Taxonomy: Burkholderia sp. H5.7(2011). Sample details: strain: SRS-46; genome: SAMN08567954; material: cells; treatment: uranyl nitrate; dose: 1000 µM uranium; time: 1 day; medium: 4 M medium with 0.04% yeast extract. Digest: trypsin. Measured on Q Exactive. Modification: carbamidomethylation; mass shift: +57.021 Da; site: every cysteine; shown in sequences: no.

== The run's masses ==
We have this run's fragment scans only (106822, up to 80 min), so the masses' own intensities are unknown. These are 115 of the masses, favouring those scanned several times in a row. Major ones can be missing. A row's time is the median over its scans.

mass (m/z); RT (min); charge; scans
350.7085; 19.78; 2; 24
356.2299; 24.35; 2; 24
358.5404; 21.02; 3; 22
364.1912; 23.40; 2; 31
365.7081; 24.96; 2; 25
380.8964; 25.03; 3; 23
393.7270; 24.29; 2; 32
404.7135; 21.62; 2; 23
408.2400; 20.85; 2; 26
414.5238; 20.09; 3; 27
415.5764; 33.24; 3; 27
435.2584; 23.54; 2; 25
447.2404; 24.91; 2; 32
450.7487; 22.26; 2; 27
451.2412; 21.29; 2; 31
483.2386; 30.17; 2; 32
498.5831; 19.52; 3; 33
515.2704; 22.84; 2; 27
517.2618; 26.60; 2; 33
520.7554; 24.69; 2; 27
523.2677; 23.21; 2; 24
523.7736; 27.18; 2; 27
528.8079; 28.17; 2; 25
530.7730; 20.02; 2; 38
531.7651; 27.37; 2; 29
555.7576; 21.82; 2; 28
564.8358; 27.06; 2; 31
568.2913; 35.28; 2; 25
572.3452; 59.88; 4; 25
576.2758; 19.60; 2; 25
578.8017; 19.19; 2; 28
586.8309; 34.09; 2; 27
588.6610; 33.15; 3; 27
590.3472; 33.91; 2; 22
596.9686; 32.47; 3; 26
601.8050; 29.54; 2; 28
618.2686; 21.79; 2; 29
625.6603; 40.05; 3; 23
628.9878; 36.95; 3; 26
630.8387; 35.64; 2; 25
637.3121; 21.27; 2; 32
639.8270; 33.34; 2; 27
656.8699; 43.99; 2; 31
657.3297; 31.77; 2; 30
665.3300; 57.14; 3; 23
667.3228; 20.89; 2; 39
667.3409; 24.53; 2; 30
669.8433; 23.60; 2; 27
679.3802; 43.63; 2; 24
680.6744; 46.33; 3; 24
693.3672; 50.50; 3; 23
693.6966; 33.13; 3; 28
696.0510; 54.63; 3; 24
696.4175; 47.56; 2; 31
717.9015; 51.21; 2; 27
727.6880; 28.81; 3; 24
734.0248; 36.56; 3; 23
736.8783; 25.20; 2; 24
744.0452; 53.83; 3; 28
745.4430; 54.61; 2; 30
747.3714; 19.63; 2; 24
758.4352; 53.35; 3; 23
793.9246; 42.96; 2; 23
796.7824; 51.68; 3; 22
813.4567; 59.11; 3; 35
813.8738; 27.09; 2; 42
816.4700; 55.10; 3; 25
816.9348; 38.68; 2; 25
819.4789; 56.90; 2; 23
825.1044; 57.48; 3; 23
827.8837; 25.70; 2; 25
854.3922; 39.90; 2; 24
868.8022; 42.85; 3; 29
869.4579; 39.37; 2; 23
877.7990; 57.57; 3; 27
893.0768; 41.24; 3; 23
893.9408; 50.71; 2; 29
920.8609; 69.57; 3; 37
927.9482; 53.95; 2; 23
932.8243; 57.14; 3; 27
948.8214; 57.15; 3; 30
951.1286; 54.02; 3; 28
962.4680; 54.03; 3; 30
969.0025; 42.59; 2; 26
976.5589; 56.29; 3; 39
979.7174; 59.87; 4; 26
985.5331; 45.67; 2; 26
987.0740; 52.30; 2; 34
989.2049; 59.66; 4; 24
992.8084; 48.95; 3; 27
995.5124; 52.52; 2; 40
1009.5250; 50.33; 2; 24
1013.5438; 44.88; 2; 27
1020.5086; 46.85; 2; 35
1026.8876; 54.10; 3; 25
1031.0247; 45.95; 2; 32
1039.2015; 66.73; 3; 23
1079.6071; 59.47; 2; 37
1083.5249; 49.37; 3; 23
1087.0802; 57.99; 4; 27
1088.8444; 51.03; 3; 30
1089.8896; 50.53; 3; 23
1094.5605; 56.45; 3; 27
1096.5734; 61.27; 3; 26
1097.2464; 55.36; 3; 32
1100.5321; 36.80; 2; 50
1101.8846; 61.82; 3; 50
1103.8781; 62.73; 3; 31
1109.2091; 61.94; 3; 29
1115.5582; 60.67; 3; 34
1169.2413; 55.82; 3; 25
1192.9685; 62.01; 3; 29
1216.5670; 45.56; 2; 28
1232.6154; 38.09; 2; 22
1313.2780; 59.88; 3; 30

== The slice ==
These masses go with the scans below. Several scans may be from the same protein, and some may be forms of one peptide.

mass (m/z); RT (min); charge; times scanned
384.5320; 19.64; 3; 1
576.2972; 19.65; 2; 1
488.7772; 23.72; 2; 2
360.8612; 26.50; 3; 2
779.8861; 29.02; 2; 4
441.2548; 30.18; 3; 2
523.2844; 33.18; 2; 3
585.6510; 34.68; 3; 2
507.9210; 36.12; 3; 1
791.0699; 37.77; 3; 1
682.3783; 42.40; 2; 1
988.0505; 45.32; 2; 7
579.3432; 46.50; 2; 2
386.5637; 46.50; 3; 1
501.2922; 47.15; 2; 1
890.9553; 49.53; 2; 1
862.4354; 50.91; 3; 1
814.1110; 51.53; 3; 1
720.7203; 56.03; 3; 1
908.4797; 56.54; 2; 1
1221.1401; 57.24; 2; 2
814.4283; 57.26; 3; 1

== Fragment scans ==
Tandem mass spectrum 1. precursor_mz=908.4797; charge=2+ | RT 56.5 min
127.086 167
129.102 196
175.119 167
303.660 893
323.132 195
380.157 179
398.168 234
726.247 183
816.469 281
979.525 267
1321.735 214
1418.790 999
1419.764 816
Potential peptides:
1. GPGGEPTGALYGIINMLR 90%
Marked peaks:
- y1, 175.119
- y7, 816.469
- y8, 979.525
- y12, 1321.735
- y13, 1418.790
- b5, 398.168
- b5-H2O, 380.157
- a2, 127.086

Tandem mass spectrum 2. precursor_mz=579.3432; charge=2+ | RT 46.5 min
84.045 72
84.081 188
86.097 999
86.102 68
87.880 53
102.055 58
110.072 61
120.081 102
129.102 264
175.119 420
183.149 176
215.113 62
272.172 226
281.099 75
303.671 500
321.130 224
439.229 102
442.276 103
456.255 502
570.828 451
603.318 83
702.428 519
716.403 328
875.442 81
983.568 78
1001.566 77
Potential peptides:
1. RALDFLPLGR 99%
Marked peaks:
- y1, 175.119
- y4, 442.276
- y6, 702.428
- y9, 1001.566
- b4, 456.255
- b5, 603.318
- b6, 716.403
- b9, 983.568
- y2-NH3, 215.113
- b4-NH3, 439.229
- prec-NH3++, 570.828
- immonium L/I, 86.097
- immonium F, 120.081

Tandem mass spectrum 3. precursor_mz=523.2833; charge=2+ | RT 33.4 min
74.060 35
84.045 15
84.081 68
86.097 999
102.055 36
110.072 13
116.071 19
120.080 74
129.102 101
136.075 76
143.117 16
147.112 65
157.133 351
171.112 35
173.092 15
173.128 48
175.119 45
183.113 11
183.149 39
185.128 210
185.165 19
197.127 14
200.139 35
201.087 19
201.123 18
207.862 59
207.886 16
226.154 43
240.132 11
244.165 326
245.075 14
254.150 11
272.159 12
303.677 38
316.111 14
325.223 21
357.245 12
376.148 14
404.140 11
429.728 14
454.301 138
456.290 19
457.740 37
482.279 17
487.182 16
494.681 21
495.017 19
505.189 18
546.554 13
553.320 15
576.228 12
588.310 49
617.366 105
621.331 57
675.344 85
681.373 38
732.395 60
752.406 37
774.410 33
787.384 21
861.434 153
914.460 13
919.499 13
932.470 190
Potential peptides:
1. LAEDYPLPK 99%
Marked peaks:
- y1, 147.112
- y2, 244.165
- y3, 357.245
- y4, 454.301
- y5, 617.366
- y6, 732.395
- y7, 861.434
- y8, 932.470
- b2, 185.128
- y1-H2O, 129.102
- y2-H2O, 226.154
- y8-H2O, 914.460
- a2, 157.133
- internal-AE-CO, 173.092
- internal-AE, 201.087
- internal-ED, 245.075
- internal-AED, 316.111
- internal-DYP, 376.148
- internal-EDYP, 505.189
- immonium E-H2O, 84.045
- immonium K-NH3, 84.081
- immonium L/I, 86.097
- immonium E, 102.055
- immonium Y, 136.075

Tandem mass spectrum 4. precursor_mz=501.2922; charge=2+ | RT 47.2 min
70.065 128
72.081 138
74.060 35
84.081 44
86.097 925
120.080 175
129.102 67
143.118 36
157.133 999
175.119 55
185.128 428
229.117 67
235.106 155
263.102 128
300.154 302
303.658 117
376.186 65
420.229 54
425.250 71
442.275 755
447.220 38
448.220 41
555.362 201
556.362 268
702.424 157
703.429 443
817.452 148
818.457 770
Relative to scan 2, the neutral mass is about 156.10 Da lighter. The peaks in common include scan 2's y1, y4 and y6. Moved by the same mass: scan 2's b4 to 300.154 (b3 here), b5 to 447.220 (b4 here).
Potential peptides:
1. ALDFLPLGR 99%
Marked peaks:
- y1, 175.119
- y4, 442.275
- y5, 555.362
- y6, 702.424
- y7, 817.452
- b2, 185.128
- b3, 300.154
- b4, 447.220
- y4-NH3, 425.250
- a2, 157.133
- internal-LD, 229.117
- internal-DF-CO, 235.106
- internal-DF, 263.102
- internal-LDF, 376.186
- immonium P, 70.065
- immonium L/I, 86.097
- immonium F, 120.080

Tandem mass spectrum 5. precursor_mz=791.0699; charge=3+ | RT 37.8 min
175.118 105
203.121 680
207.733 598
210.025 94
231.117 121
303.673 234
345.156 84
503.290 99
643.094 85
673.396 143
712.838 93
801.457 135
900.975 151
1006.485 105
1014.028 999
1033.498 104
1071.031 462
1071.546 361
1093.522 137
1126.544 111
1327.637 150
Potential peptides:
1. MVNPETGRVHTNYAQAVAVTGR 90%
Marked peaks:
- y1, 175.118
- y5, 503.290
- y7, 673.396
- y8, 801.457
- y17++, 900.975
- y19++, 1014.028
- y20++, 1071.031
- b2, 231.117
- b3, 345.156
- a2, 203.121

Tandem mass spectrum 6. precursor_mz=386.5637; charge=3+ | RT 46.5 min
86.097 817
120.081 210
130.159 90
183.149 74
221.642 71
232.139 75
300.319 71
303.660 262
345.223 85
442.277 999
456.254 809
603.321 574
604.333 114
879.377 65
Same neutral mass as scan 2, at another charge and at about the same time. The peaks in common include that scan's b4, b5 and y4.
Potential peptides:
1. RALDFLPLGR 99%
Marked peaks:
- y2, 232.139
- y3, 345.223
- y4, 442.277
- y4++, 221.642
- b4, 456.254
- b5, 603.321
- immonium L/I, 86.097
- immonium F, 120.081

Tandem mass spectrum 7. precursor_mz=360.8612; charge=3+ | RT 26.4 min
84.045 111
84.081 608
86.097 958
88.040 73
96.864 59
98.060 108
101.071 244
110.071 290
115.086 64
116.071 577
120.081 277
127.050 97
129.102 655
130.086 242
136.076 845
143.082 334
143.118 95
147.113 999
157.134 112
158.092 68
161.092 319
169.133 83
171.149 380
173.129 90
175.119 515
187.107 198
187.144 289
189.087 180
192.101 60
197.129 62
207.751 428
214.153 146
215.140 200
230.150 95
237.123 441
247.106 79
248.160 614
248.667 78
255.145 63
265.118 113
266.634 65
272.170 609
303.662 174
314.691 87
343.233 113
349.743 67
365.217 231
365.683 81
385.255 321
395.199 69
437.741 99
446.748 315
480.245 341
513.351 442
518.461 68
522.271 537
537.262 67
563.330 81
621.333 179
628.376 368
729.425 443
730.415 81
Potential peptides:
1. STYTDKLPR 99%
Marked peaks:
- y1, 175.119
- y2, 272.170
- y3, 385.255
- y4, 513.351
- y5, 628.376
- y5++, 314.691
- y6, 729.425
- y6++, 365.217
- y7++, 446.748
- b2, 189.087
- y1-NH3, 158.092
- y2-NH3, 255.145
- y4-NH3++, 248.667
- y7-H2O++, 437.741
- a2, 161.092
- immonium K-NH3, 84.081
- immonium L/I, 86.097
- immonium D, 88.040
- immonium Y, 136.076

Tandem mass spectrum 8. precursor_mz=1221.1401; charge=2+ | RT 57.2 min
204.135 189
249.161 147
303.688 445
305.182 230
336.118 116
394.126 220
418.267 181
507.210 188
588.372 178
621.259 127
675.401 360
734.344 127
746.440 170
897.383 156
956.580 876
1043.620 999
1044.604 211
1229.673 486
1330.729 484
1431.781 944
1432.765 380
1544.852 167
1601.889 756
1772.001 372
Potential peptides:
1. LYDDYGLGLTTWSPLASGLLTGK 99%
Marked peaks:
- y2, 204.135
- y3, 305.182
- y4, 418.267
- y6, 588.372
- y7, 675.401
- y8, 746.440
- y10, 956.580
- y11, 1043.620
- y12, 1229.673
- y13, 1330.729
- y14, 1431.781
- y15, 1544.852
- y16, 1601.889
- y18, 1772.001
- b4, 507.210
- b8, 897.383
- a2, 249.161
- internal-DYG, 336.118
- internal-YDD, 394.126

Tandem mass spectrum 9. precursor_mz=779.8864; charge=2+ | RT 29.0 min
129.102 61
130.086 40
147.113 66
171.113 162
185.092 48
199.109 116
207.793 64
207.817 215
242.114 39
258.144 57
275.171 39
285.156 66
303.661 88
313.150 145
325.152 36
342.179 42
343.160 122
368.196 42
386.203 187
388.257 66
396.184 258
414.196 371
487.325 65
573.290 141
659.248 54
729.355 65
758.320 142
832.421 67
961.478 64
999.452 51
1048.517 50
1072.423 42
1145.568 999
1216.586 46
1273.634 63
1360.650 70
Potential peptides:
1. TPSGAPSTDEEVLQK 99%
Marked peaks:
- y1, 147.113
- y2, 275.171
- y3, 388.257
- y4, 487.325
- y8, 961.478
- y9, 1048.517
- y10, 1145.568
- y10++, 573.290
- y11, 1216.586
- y12, 1273.634
- y13, 1360.650
- y14++, 729.355
- b2, 199.109
- b4, 343.160
- b5, 414.196
- b11, 1072.423
- y1-H2O, 129.102
- y1-NH3, 130.086
- b4-H2O, 325.152
- b5-H2O, 396.184
- a2, 171.113
- a3, 258.144
- a5, 386.203
- internal-PS, 185.092
- internal-PSG, 242.114
- internal-PSGA, 313.150
- internal-PSTDEE, 659.248

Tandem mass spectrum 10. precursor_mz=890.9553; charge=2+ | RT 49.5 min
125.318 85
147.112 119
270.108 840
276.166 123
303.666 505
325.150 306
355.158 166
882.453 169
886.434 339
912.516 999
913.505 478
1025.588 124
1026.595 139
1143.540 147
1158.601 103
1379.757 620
Potential peptides:
1. GPDMPEQLPIDEVLAR at M+1 45%
2. GPDMPEQLPLDEVLAR at M+1 45%
The I/L forms fit the peaks equally well.
Marked peaks (best match):
- y8, 912.516
- y9, 1025.588
- y12, 1379.757
- b3, 270.108
- internal-PEQ, 355.158
- y9 isotope, 1026.595

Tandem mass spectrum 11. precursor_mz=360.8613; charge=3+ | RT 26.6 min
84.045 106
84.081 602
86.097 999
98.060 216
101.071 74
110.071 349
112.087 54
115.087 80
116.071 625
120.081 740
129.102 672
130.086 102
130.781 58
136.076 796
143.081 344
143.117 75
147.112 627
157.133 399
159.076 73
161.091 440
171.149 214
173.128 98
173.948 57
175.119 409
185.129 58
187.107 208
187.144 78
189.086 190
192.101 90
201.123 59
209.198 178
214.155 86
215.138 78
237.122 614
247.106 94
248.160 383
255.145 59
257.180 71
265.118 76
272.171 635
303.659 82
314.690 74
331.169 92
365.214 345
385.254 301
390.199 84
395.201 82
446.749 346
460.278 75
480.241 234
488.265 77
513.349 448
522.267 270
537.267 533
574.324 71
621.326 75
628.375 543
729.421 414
Same precursor as scan 7 and at about the same time. Shared peaks include that scan's y2, y3, y4, y5, y5++, y6, y6++ and y7++.
Potential peptides:
1. STYTDKLPR 99%
Marked peaks:
- y1, 175.119
- y2, 272.171
- y3, 385.254
- y4, 513.349
- y4++, 257.180
- y5, 628.375
- y5++, 314.690
- y6, 729.421
- y6++, 365.214
- y7++, 446.749
- b2, 189.086
- y2-NH3, 255.145
- y8-H2O++, 488.265
- a2, 161.091
- internal-TY-CO, 237.122
- internal-TY-H2O, 247.106
- internal-TY, 265.118
- immonium K-NH3, 84.081
- immonium L/I, 86.097
- immonium R-NH3, 112.087
- immonium Y, 136.076

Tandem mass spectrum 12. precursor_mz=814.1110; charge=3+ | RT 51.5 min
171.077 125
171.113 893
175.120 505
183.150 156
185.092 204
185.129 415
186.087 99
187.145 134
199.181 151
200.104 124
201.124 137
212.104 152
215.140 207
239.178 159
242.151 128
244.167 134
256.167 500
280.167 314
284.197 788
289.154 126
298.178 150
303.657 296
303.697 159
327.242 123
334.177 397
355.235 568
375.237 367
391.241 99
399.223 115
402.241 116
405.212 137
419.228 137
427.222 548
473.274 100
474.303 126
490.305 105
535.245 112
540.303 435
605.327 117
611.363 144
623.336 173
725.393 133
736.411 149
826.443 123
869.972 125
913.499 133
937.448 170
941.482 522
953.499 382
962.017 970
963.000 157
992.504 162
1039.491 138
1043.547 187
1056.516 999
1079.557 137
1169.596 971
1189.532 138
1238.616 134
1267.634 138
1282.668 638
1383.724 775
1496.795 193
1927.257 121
Potential peptides:
1. VALAYPSLELTLLDDTNHVTVR 99%
Marked peaks:
- y1, 175.120
- y3, 375.237
- y4, 474.303
- y5, 611.363
- y7, 826.443
- y8, 941.482
- y9, 1056.516
- y10, 1169.596
- y11, 1282.668
- y12, 1383.724
- y13, 1496.795
- y15++, 869.972
- y16++, 913.499
- y17++, 962.017
- y18++, 1043.547
- b2, 171.113
- b3, 284.197
- b4, 355.235
- y7-NH3++, 405.212
- y9-NH3, 1039.491
- y17-NH3++, 953.499
- a4, 327.242
- internal-PS, 185.092
- internal-AL, 185.129
- internal-LT-CO, 187.145
- internal-SL, 201.124
- internal-LT, 215.140
- internal-ALA, 256.167
- internal-PSL-H2O, 280.167
- internal-PSL, 298.178
- internal-ALAY, 419.228
- internal-PSLE, 427.222
- internal-PSLEL, 540.303

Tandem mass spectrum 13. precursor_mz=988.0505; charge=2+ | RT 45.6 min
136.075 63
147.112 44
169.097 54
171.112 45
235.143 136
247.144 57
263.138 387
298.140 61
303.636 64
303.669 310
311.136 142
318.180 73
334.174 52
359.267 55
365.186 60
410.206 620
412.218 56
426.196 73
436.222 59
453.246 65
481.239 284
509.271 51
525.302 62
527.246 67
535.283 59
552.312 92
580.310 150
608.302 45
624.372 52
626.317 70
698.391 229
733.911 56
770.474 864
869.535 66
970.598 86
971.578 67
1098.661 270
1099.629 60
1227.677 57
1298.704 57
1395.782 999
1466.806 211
Potential peptides: no confident match

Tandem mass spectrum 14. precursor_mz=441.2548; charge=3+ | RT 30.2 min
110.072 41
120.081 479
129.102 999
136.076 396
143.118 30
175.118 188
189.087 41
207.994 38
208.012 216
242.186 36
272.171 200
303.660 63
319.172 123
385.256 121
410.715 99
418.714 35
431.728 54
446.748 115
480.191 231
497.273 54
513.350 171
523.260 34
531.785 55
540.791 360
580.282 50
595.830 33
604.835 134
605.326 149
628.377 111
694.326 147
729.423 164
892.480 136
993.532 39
Compared with scan 11, the neutral mass is about 241.18 Da heavier. The peaks in common include scan 11's y1, y2, y3, y4, y5, y6 and y7++.
Potential peptides:
1. LKSTYTDKLPR 99%
Marked peaks:
- y1, 175.118
- y2, 272.171
- y3, 385.256
- y4, 513.350
- y5, 628.377
- y6, 729.423
- y7, 892.480
- y7++, 446.748
- y8, 993.532
- y8++, 497.273
- y9++, 540.791
- y10++, 604.835
- b2, 242.186
- y9-H2O++, 531.785
- y10-H2O++, 595.830
- internal-ST, 189.087
- immonium Y, 136.076

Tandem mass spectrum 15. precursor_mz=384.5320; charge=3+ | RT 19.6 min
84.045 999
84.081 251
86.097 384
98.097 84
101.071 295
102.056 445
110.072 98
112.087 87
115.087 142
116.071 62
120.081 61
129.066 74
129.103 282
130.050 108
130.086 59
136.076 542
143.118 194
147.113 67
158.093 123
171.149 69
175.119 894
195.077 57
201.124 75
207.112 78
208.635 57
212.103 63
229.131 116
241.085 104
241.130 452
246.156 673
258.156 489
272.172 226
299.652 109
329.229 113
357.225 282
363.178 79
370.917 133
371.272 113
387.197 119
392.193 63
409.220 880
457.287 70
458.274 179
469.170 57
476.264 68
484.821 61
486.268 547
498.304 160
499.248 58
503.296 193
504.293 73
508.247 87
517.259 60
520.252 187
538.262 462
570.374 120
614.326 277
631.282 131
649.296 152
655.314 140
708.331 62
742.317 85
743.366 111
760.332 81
Potential peptides:
1. TRVEQEYAR 99%
Marked peaks:
- y1, 175.119
- y2, 246.156
- y3, 409.220
- y4, 538.262
- b2, 258.156
- b3, 357.225
- b4, 486.268
- b5, 614.326
- b6, 743.366
- y1-NH3, 158.093
- y2-NH3, 229.131
- y3-NH3, 392.193
- y4-H2O, 520.252
- y5-NH3, 649.296
- y8-NH3++, 517.259
- b2-NH3, 241.130
- a3, 329.229
- a4, 458.274
- immonium E-H2O, 84.045
- immonium Q, 101.071
- immonium E, 102.056
- immonium R-NH3, 112.087
- immonium Y, 136.076

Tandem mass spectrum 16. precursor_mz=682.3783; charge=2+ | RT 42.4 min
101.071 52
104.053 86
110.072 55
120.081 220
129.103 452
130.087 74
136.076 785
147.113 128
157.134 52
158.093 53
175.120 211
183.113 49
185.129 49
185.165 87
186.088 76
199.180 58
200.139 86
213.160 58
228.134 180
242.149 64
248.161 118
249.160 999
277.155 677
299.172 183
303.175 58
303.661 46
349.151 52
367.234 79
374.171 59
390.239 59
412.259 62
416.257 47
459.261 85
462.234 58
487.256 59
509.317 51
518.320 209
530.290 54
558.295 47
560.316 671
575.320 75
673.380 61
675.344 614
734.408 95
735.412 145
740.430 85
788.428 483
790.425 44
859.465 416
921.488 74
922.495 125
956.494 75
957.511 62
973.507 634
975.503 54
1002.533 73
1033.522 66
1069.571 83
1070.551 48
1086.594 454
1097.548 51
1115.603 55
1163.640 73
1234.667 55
Potential peptides:
1. YLLNAIDGSLQR at M+1 99%
Marked peaks:
- y1, 175.120
- y2, 303.175
- y5, 560.316
- y6, 675.344
- y7, 788.428
- y8, 859.465
- y9, 973.507
- y9++, 487.256
- y10, 1086.594
- b2, 277.155
- b3, 390.239
- b5, 575.320
- y1-NH3, 158.093
- y10-NH3, 1069.571
- b5-NH3, 558.295
- a2, 249.160
- internal-AI-CO, 157.134
- internal-AI, 185.129
- internal-NA, 186.088
- internal-LN-CO, 200.139
- internal-LN, 228.134
- internal-LQ, 242.149
- internal-LNA, 299.172
- internal-LLNA, 412.259
- immonium Q, 101.071
- immonium Y, 136.076

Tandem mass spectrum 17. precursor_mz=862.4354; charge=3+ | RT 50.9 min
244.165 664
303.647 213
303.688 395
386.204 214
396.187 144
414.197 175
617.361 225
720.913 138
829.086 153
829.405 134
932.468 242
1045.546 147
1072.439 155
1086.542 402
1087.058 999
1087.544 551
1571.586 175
Relative to scan 9, this peptide measures about 1026.53 Da heavier. The peaks in common include that scan's b5 and b11. Shifted by that mass, divided by the ion's charge: scan 9's y10++ to 1086.542 (y19++ here).
Potential peptides:
1. TPSGAPSTDEEVLQKLAEDYPLPK 90%
Marked peaks:
- y2, 244.165
- y5, 617.361
- y8, 932.468
- y9, 1045.546
- y19++, 1086.542
- b5, 414.197
- b11, 1072.439
- b5-H2O, 396.187
- a5, 386.204

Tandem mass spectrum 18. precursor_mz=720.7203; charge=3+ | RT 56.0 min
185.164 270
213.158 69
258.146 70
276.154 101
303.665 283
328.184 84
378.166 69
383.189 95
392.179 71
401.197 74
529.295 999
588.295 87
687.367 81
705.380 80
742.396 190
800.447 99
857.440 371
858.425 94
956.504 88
Potential peptides:
1. IIDYLSLIGDTVDNVPGVEK 90%
Marked peaks:
- y2, 276.154
- y5, 529.295
- y7, 742.396
- y8, 857.440
- y9, 956.504
- b6, 705.380
- y2-H2O, 258.146
- b6-H2O, 687.367
- b7-H2O, 800.447
- internal-PGVE, 383.189
- internal-IDY, 392.179

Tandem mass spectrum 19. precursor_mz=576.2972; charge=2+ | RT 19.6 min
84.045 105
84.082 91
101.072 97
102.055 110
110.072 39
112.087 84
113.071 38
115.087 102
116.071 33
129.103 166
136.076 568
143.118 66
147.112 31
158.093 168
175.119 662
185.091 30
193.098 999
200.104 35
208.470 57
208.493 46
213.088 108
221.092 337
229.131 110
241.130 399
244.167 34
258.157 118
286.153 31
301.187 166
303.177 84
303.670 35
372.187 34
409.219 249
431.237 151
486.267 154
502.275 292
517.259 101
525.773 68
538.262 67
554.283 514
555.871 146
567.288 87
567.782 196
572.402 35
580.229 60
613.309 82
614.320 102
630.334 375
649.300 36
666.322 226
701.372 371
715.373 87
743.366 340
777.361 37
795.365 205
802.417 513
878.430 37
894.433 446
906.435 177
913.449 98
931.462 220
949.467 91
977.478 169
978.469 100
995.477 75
The same neutral mass as scan 15, at another charge and at about the same time. Shared peaks include that scan's b2, b4, b5, b6, y1, y3 and y4.
Potential peptides:
1. TRVEQEYAR 99%
Marked peaks:
- y1, 175.119
- y3, 409.219
- y4, 538.262
- y5, 666.322
- y6, 795.365
- y7, 894.433
- y8++, 525.773
- b2, 258.157
- b4, 486.267
- b5, 614.320
- b6, 743.366
- b6++, 372.187
- b7, 906.435
- b8, 977.478
- y1-NH3, 158.093
- y2-NH3, 229.131
- y5-NH3, 649.300
- y6-H2O, 777.361
- y8-NH3++, 517.259
- b2-NH3, 241.130
- a6, 715.373
- prec-H2O++, 567.288
- prec-NH3++, 567.782
- immonium E-H2O, 84.045
- immonium Q, 101.072
- immonium E, 102.055
- immonium R-NH3, 112.087
- immonium Y, 136.076

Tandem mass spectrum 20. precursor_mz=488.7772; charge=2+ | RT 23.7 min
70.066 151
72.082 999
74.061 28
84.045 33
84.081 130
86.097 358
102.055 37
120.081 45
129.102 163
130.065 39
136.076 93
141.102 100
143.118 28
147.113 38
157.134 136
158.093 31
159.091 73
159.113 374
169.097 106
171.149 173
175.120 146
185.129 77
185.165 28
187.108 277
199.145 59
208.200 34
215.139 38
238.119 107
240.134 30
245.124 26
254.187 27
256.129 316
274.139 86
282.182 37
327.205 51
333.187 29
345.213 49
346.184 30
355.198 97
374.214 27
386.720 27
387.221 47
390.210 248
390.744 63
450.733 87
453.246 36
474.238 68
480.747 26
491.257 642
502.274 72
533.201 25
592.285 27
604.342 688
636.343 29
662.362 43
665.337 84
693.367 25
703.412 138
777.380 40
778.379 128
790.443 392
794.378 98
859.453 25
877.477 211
Potential peptides:
1. VSSVITGASR 99%
Marked peaks:
- y1, 175.120
- y3, 333.187
- y4, 390.210
- y5, 491.257
- y6, 604.342
- y7, 703.412
- y8, 790.443
- y9, 877.477
- b2, 187.108
- b3, 274.139
- y1-NH3, 158.093
- y2-NH3, 245.124
- y8-H2O++, 386.720
- b2-H2O, 169.097
- b3-H2O, 256.129
- b4-H2O, 355.198
- a2, 159.113
- internal-IT, 215.139
- internal-SSVI, 387.221
- immonium V, 72.082
- immonium T, 74.061
- immonium L/I, 86.097
Likely also present: AIEYGAAGAR (2+, m/z 489.75): b2 185.129, y4 374.214, y6 502.274, y7 665.337, y8 794.378

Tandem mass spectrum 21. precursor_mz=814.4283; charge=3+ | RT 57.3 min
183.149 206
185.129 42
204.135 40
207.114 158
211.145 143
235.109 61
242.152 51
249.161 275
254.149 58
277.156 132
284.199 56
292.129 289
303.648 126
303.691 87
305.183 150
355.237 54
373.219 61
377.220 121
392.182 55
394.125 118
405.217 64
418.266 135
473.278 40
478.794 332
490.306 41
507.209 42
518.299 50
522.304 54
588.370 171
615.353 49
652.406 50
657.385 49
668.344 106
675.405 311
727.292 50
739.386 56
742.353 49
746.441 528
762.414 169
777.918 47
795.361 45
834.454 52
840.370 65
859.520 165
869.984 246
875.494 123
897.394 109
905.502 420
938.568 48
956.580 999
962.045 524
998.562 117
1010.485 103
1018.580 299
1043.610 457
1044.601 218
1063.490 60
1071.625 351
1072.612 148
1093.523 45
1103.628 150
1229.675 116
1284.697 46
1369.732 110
The same neutral mass as scan 8, at another charge and at about the same time. The peaks in common include that scan's y3, y4, y6, y7, y8, y10, y11 and y12.
Potential peptides:
1. LYDDYGLGLTTWSPLASGLLTGK 99%
Marked peaks:
- y2, 204.135
- y3, 305.183
- y4, 418.266
- y6, 588.370
- y7, 675.405
- y8, 746.441
- y9, 859.520
- y10, 956.580
- y10++, 478.794
- y11, 1043.610
- y11++, 522.304
- y12, 1229.675
- y12++, 615.353
- b2, 277.156
- b3, 392.182
- b4, 507.209
- b6, 727.292
- b7, 840.370
- b8, 897.394
- b9, 1010.485
- y7-H2O, 657.385
- y10-H2O, 938.568
- b10-H2O, 1093.523
- a2, 249.161
- internal-PL-CO, 183.149
- internal-LA, 185.129
- internal-PL, 211.145
- internal-LGL, 284.199
- internal-YDD, 394.125

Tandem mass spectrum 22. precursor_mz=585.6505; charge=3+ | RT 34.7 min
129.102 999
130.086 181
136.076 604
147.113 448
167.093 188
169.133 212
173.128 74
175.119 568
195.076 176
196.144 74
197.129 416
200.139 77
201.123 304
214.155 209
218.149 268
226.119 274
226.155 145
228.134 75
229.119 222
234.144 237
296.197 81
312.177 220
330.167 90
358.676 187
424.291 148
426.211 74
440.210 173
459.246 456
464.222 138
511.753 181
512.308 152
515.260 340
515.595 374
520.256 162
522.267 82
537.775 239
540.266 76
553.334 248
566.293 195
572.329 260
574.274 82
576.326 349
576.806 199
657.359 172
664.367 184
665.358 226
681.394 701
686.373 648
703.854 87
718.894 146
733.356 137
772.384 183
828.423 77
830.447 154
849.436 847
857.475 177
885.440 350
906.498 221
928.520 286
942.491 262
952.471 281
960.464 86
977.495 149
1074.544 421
Potential peptides:
1. KPVVEQPQYNLFHR 99%
Marked peaks:
- y1, 175.119
- y2, 312.177
- y3, 459.246
- y4, 572.329
- y5, 686.373
- y6, 849.436
- y7, 977.495
- y8, 1074.544
- y8++, 537.775
- b2, 226.155
- b4, 424.291
- b5, 553.334
- b6, 681.394
- b8, 906.498
- y7-NH3, 960.464
- b6-NH3, 664.367
- internal-PVV, 296.197
- immonium Y, 136.076

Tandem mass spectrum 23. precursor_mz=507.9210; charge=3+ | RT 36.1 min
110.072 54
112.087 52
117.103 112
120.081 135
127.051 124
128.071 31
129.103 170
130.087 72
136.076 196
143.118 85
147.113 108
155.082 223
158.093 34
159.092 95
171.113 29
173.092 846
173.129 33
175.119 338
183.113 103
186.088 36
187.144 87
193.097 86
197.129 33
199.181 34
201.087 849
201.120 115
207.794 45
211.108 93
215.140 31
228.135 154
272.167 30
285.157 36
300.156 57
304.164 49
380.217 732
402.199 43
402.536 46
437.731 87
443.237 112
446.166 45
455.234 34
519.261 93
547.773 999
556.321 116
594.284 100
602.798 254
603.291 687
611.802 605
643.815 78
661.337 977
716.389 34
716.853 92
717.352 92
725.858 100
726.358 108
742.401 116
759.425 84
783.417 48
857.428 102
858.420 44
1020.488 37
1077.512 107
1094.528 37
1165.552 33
Potential peptides:
1. AQ[Deamidated]VQGYDWLRER 99%
Marked peaks:
- y1, 175.119
- y2, 304.164
- y5, 759.425
- y5++, 380.217
- y6++, 437.731
- y7++, 519.261
- y8++, 547.773
- y9++, 611.802
- y10++, 661.337
- y11++, 725.858
- b2, 201.087
- b3, 300.156
- y1-NH3, 158.093
- y3-NH3, 443.237
- y4-NH3, 556.321
- y5-NH3, 742.401
- y6-NH3, 857.428
- y7-NH3, 1020.488
- y8-NH3, 1077.512
- y9-H2O++, 602.798
- y9-NH3++, 603.291
- y11-H2O++, 716.853
- y11-NH3++, 717.352
- a2, 173.092
- internal-QG, 186.088
- internal-VQ, 228.135
- internal-VQG, 285.157
- immonium R-NH3, 112.087
- immonium Y, 136.076
- immonium W, 159.092
- y11++ isotope, 726.358

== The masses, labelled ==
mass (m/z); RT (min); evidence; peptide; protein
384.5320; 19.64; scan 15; TRVEQEYAR; Alcohol dehydrogenase (A0A118HIH5)
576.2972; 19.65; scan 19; TRVEQEYAR; Alcohol dehydrogenase (A0A118HIH5)
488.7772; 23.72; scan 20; VSSVITGASR; Alcohol dehydrogenase (A0A118HIH5)
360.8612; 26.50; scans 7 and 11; STYTDKLPR; polA
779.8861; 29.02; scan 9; TPSGAPSTDEEVLQK; polA
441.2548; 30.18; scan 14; LKSTYTDKLPR; polA
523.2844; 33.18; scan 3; LAEDYPLPK; polA
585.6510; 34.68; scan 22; KPVVEQPQYNLFHR; Alcohol dehydrogenase (A0A118HIH5)
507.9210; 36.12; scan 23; AQ[Deamidated]VQGYDWLRER; Alcohol dehydrogenase (A0A118HIH5)
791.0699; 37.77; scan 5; MVNPETGRVHTNYAQAVAVTGR; polA
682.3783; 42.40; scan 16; YLLNAIDGSLQR at M+1; Alcohol dehydrogenase (A0A118HIH5)
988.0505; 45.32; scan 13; not assigned; -
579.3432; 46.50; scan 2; RALDFLPLGR; polA
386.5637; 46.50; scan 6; RALDFLPLGR; polA
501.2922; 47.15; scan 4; ALDFLPLGR; polA
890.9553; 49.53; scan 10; GPDMPEQLPIDEVLAR at M+1 (I or L uncertain); a variant or close relative of polA
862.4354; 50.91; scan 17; TPSGAPSTDEEVLQKLAEDYPLPK; polA
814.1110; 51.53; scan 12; VALAYPSLELTLLDDTNHVTVR; Zinc finger/thioredoxin (A0AAE8NIY0)
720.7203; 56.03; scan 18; IIDYLSLIGDTVDNVPGVEK; a variant or close relative of polA
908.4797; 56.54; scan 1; GPGGEPTGALYGIINMLR; polA
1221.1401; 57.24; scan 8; LYDDYGLGLTTWSPLASGLLTGK; Alcohol dehydrogenase (A0A118HIH5)
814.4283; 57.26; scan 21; LYDDYGLGLTTWSPLASGLLTGK; Alcohol dehydrogenase (A0A118HIH5)

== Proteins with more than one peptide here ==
- Scans 1, 2, 3, 4, 5, 6, 7, 9, 10, 11, 14, 17 and 18: 11 peptides of DNA polymerase I (polA, A0AAW3MN01, Burkholderia ubonensis) or of its close relatives.
- Scans 8, 15, 16, 19, 20, 21, 22 and 23: 6 peptides of Alcohol dehydrogenase (WJ33_11230, A0A118HIH5, Burkholderia ubonensis). These scans cover residues 101-112, 175-220, 231-242 and 280-289 of its 323 residues.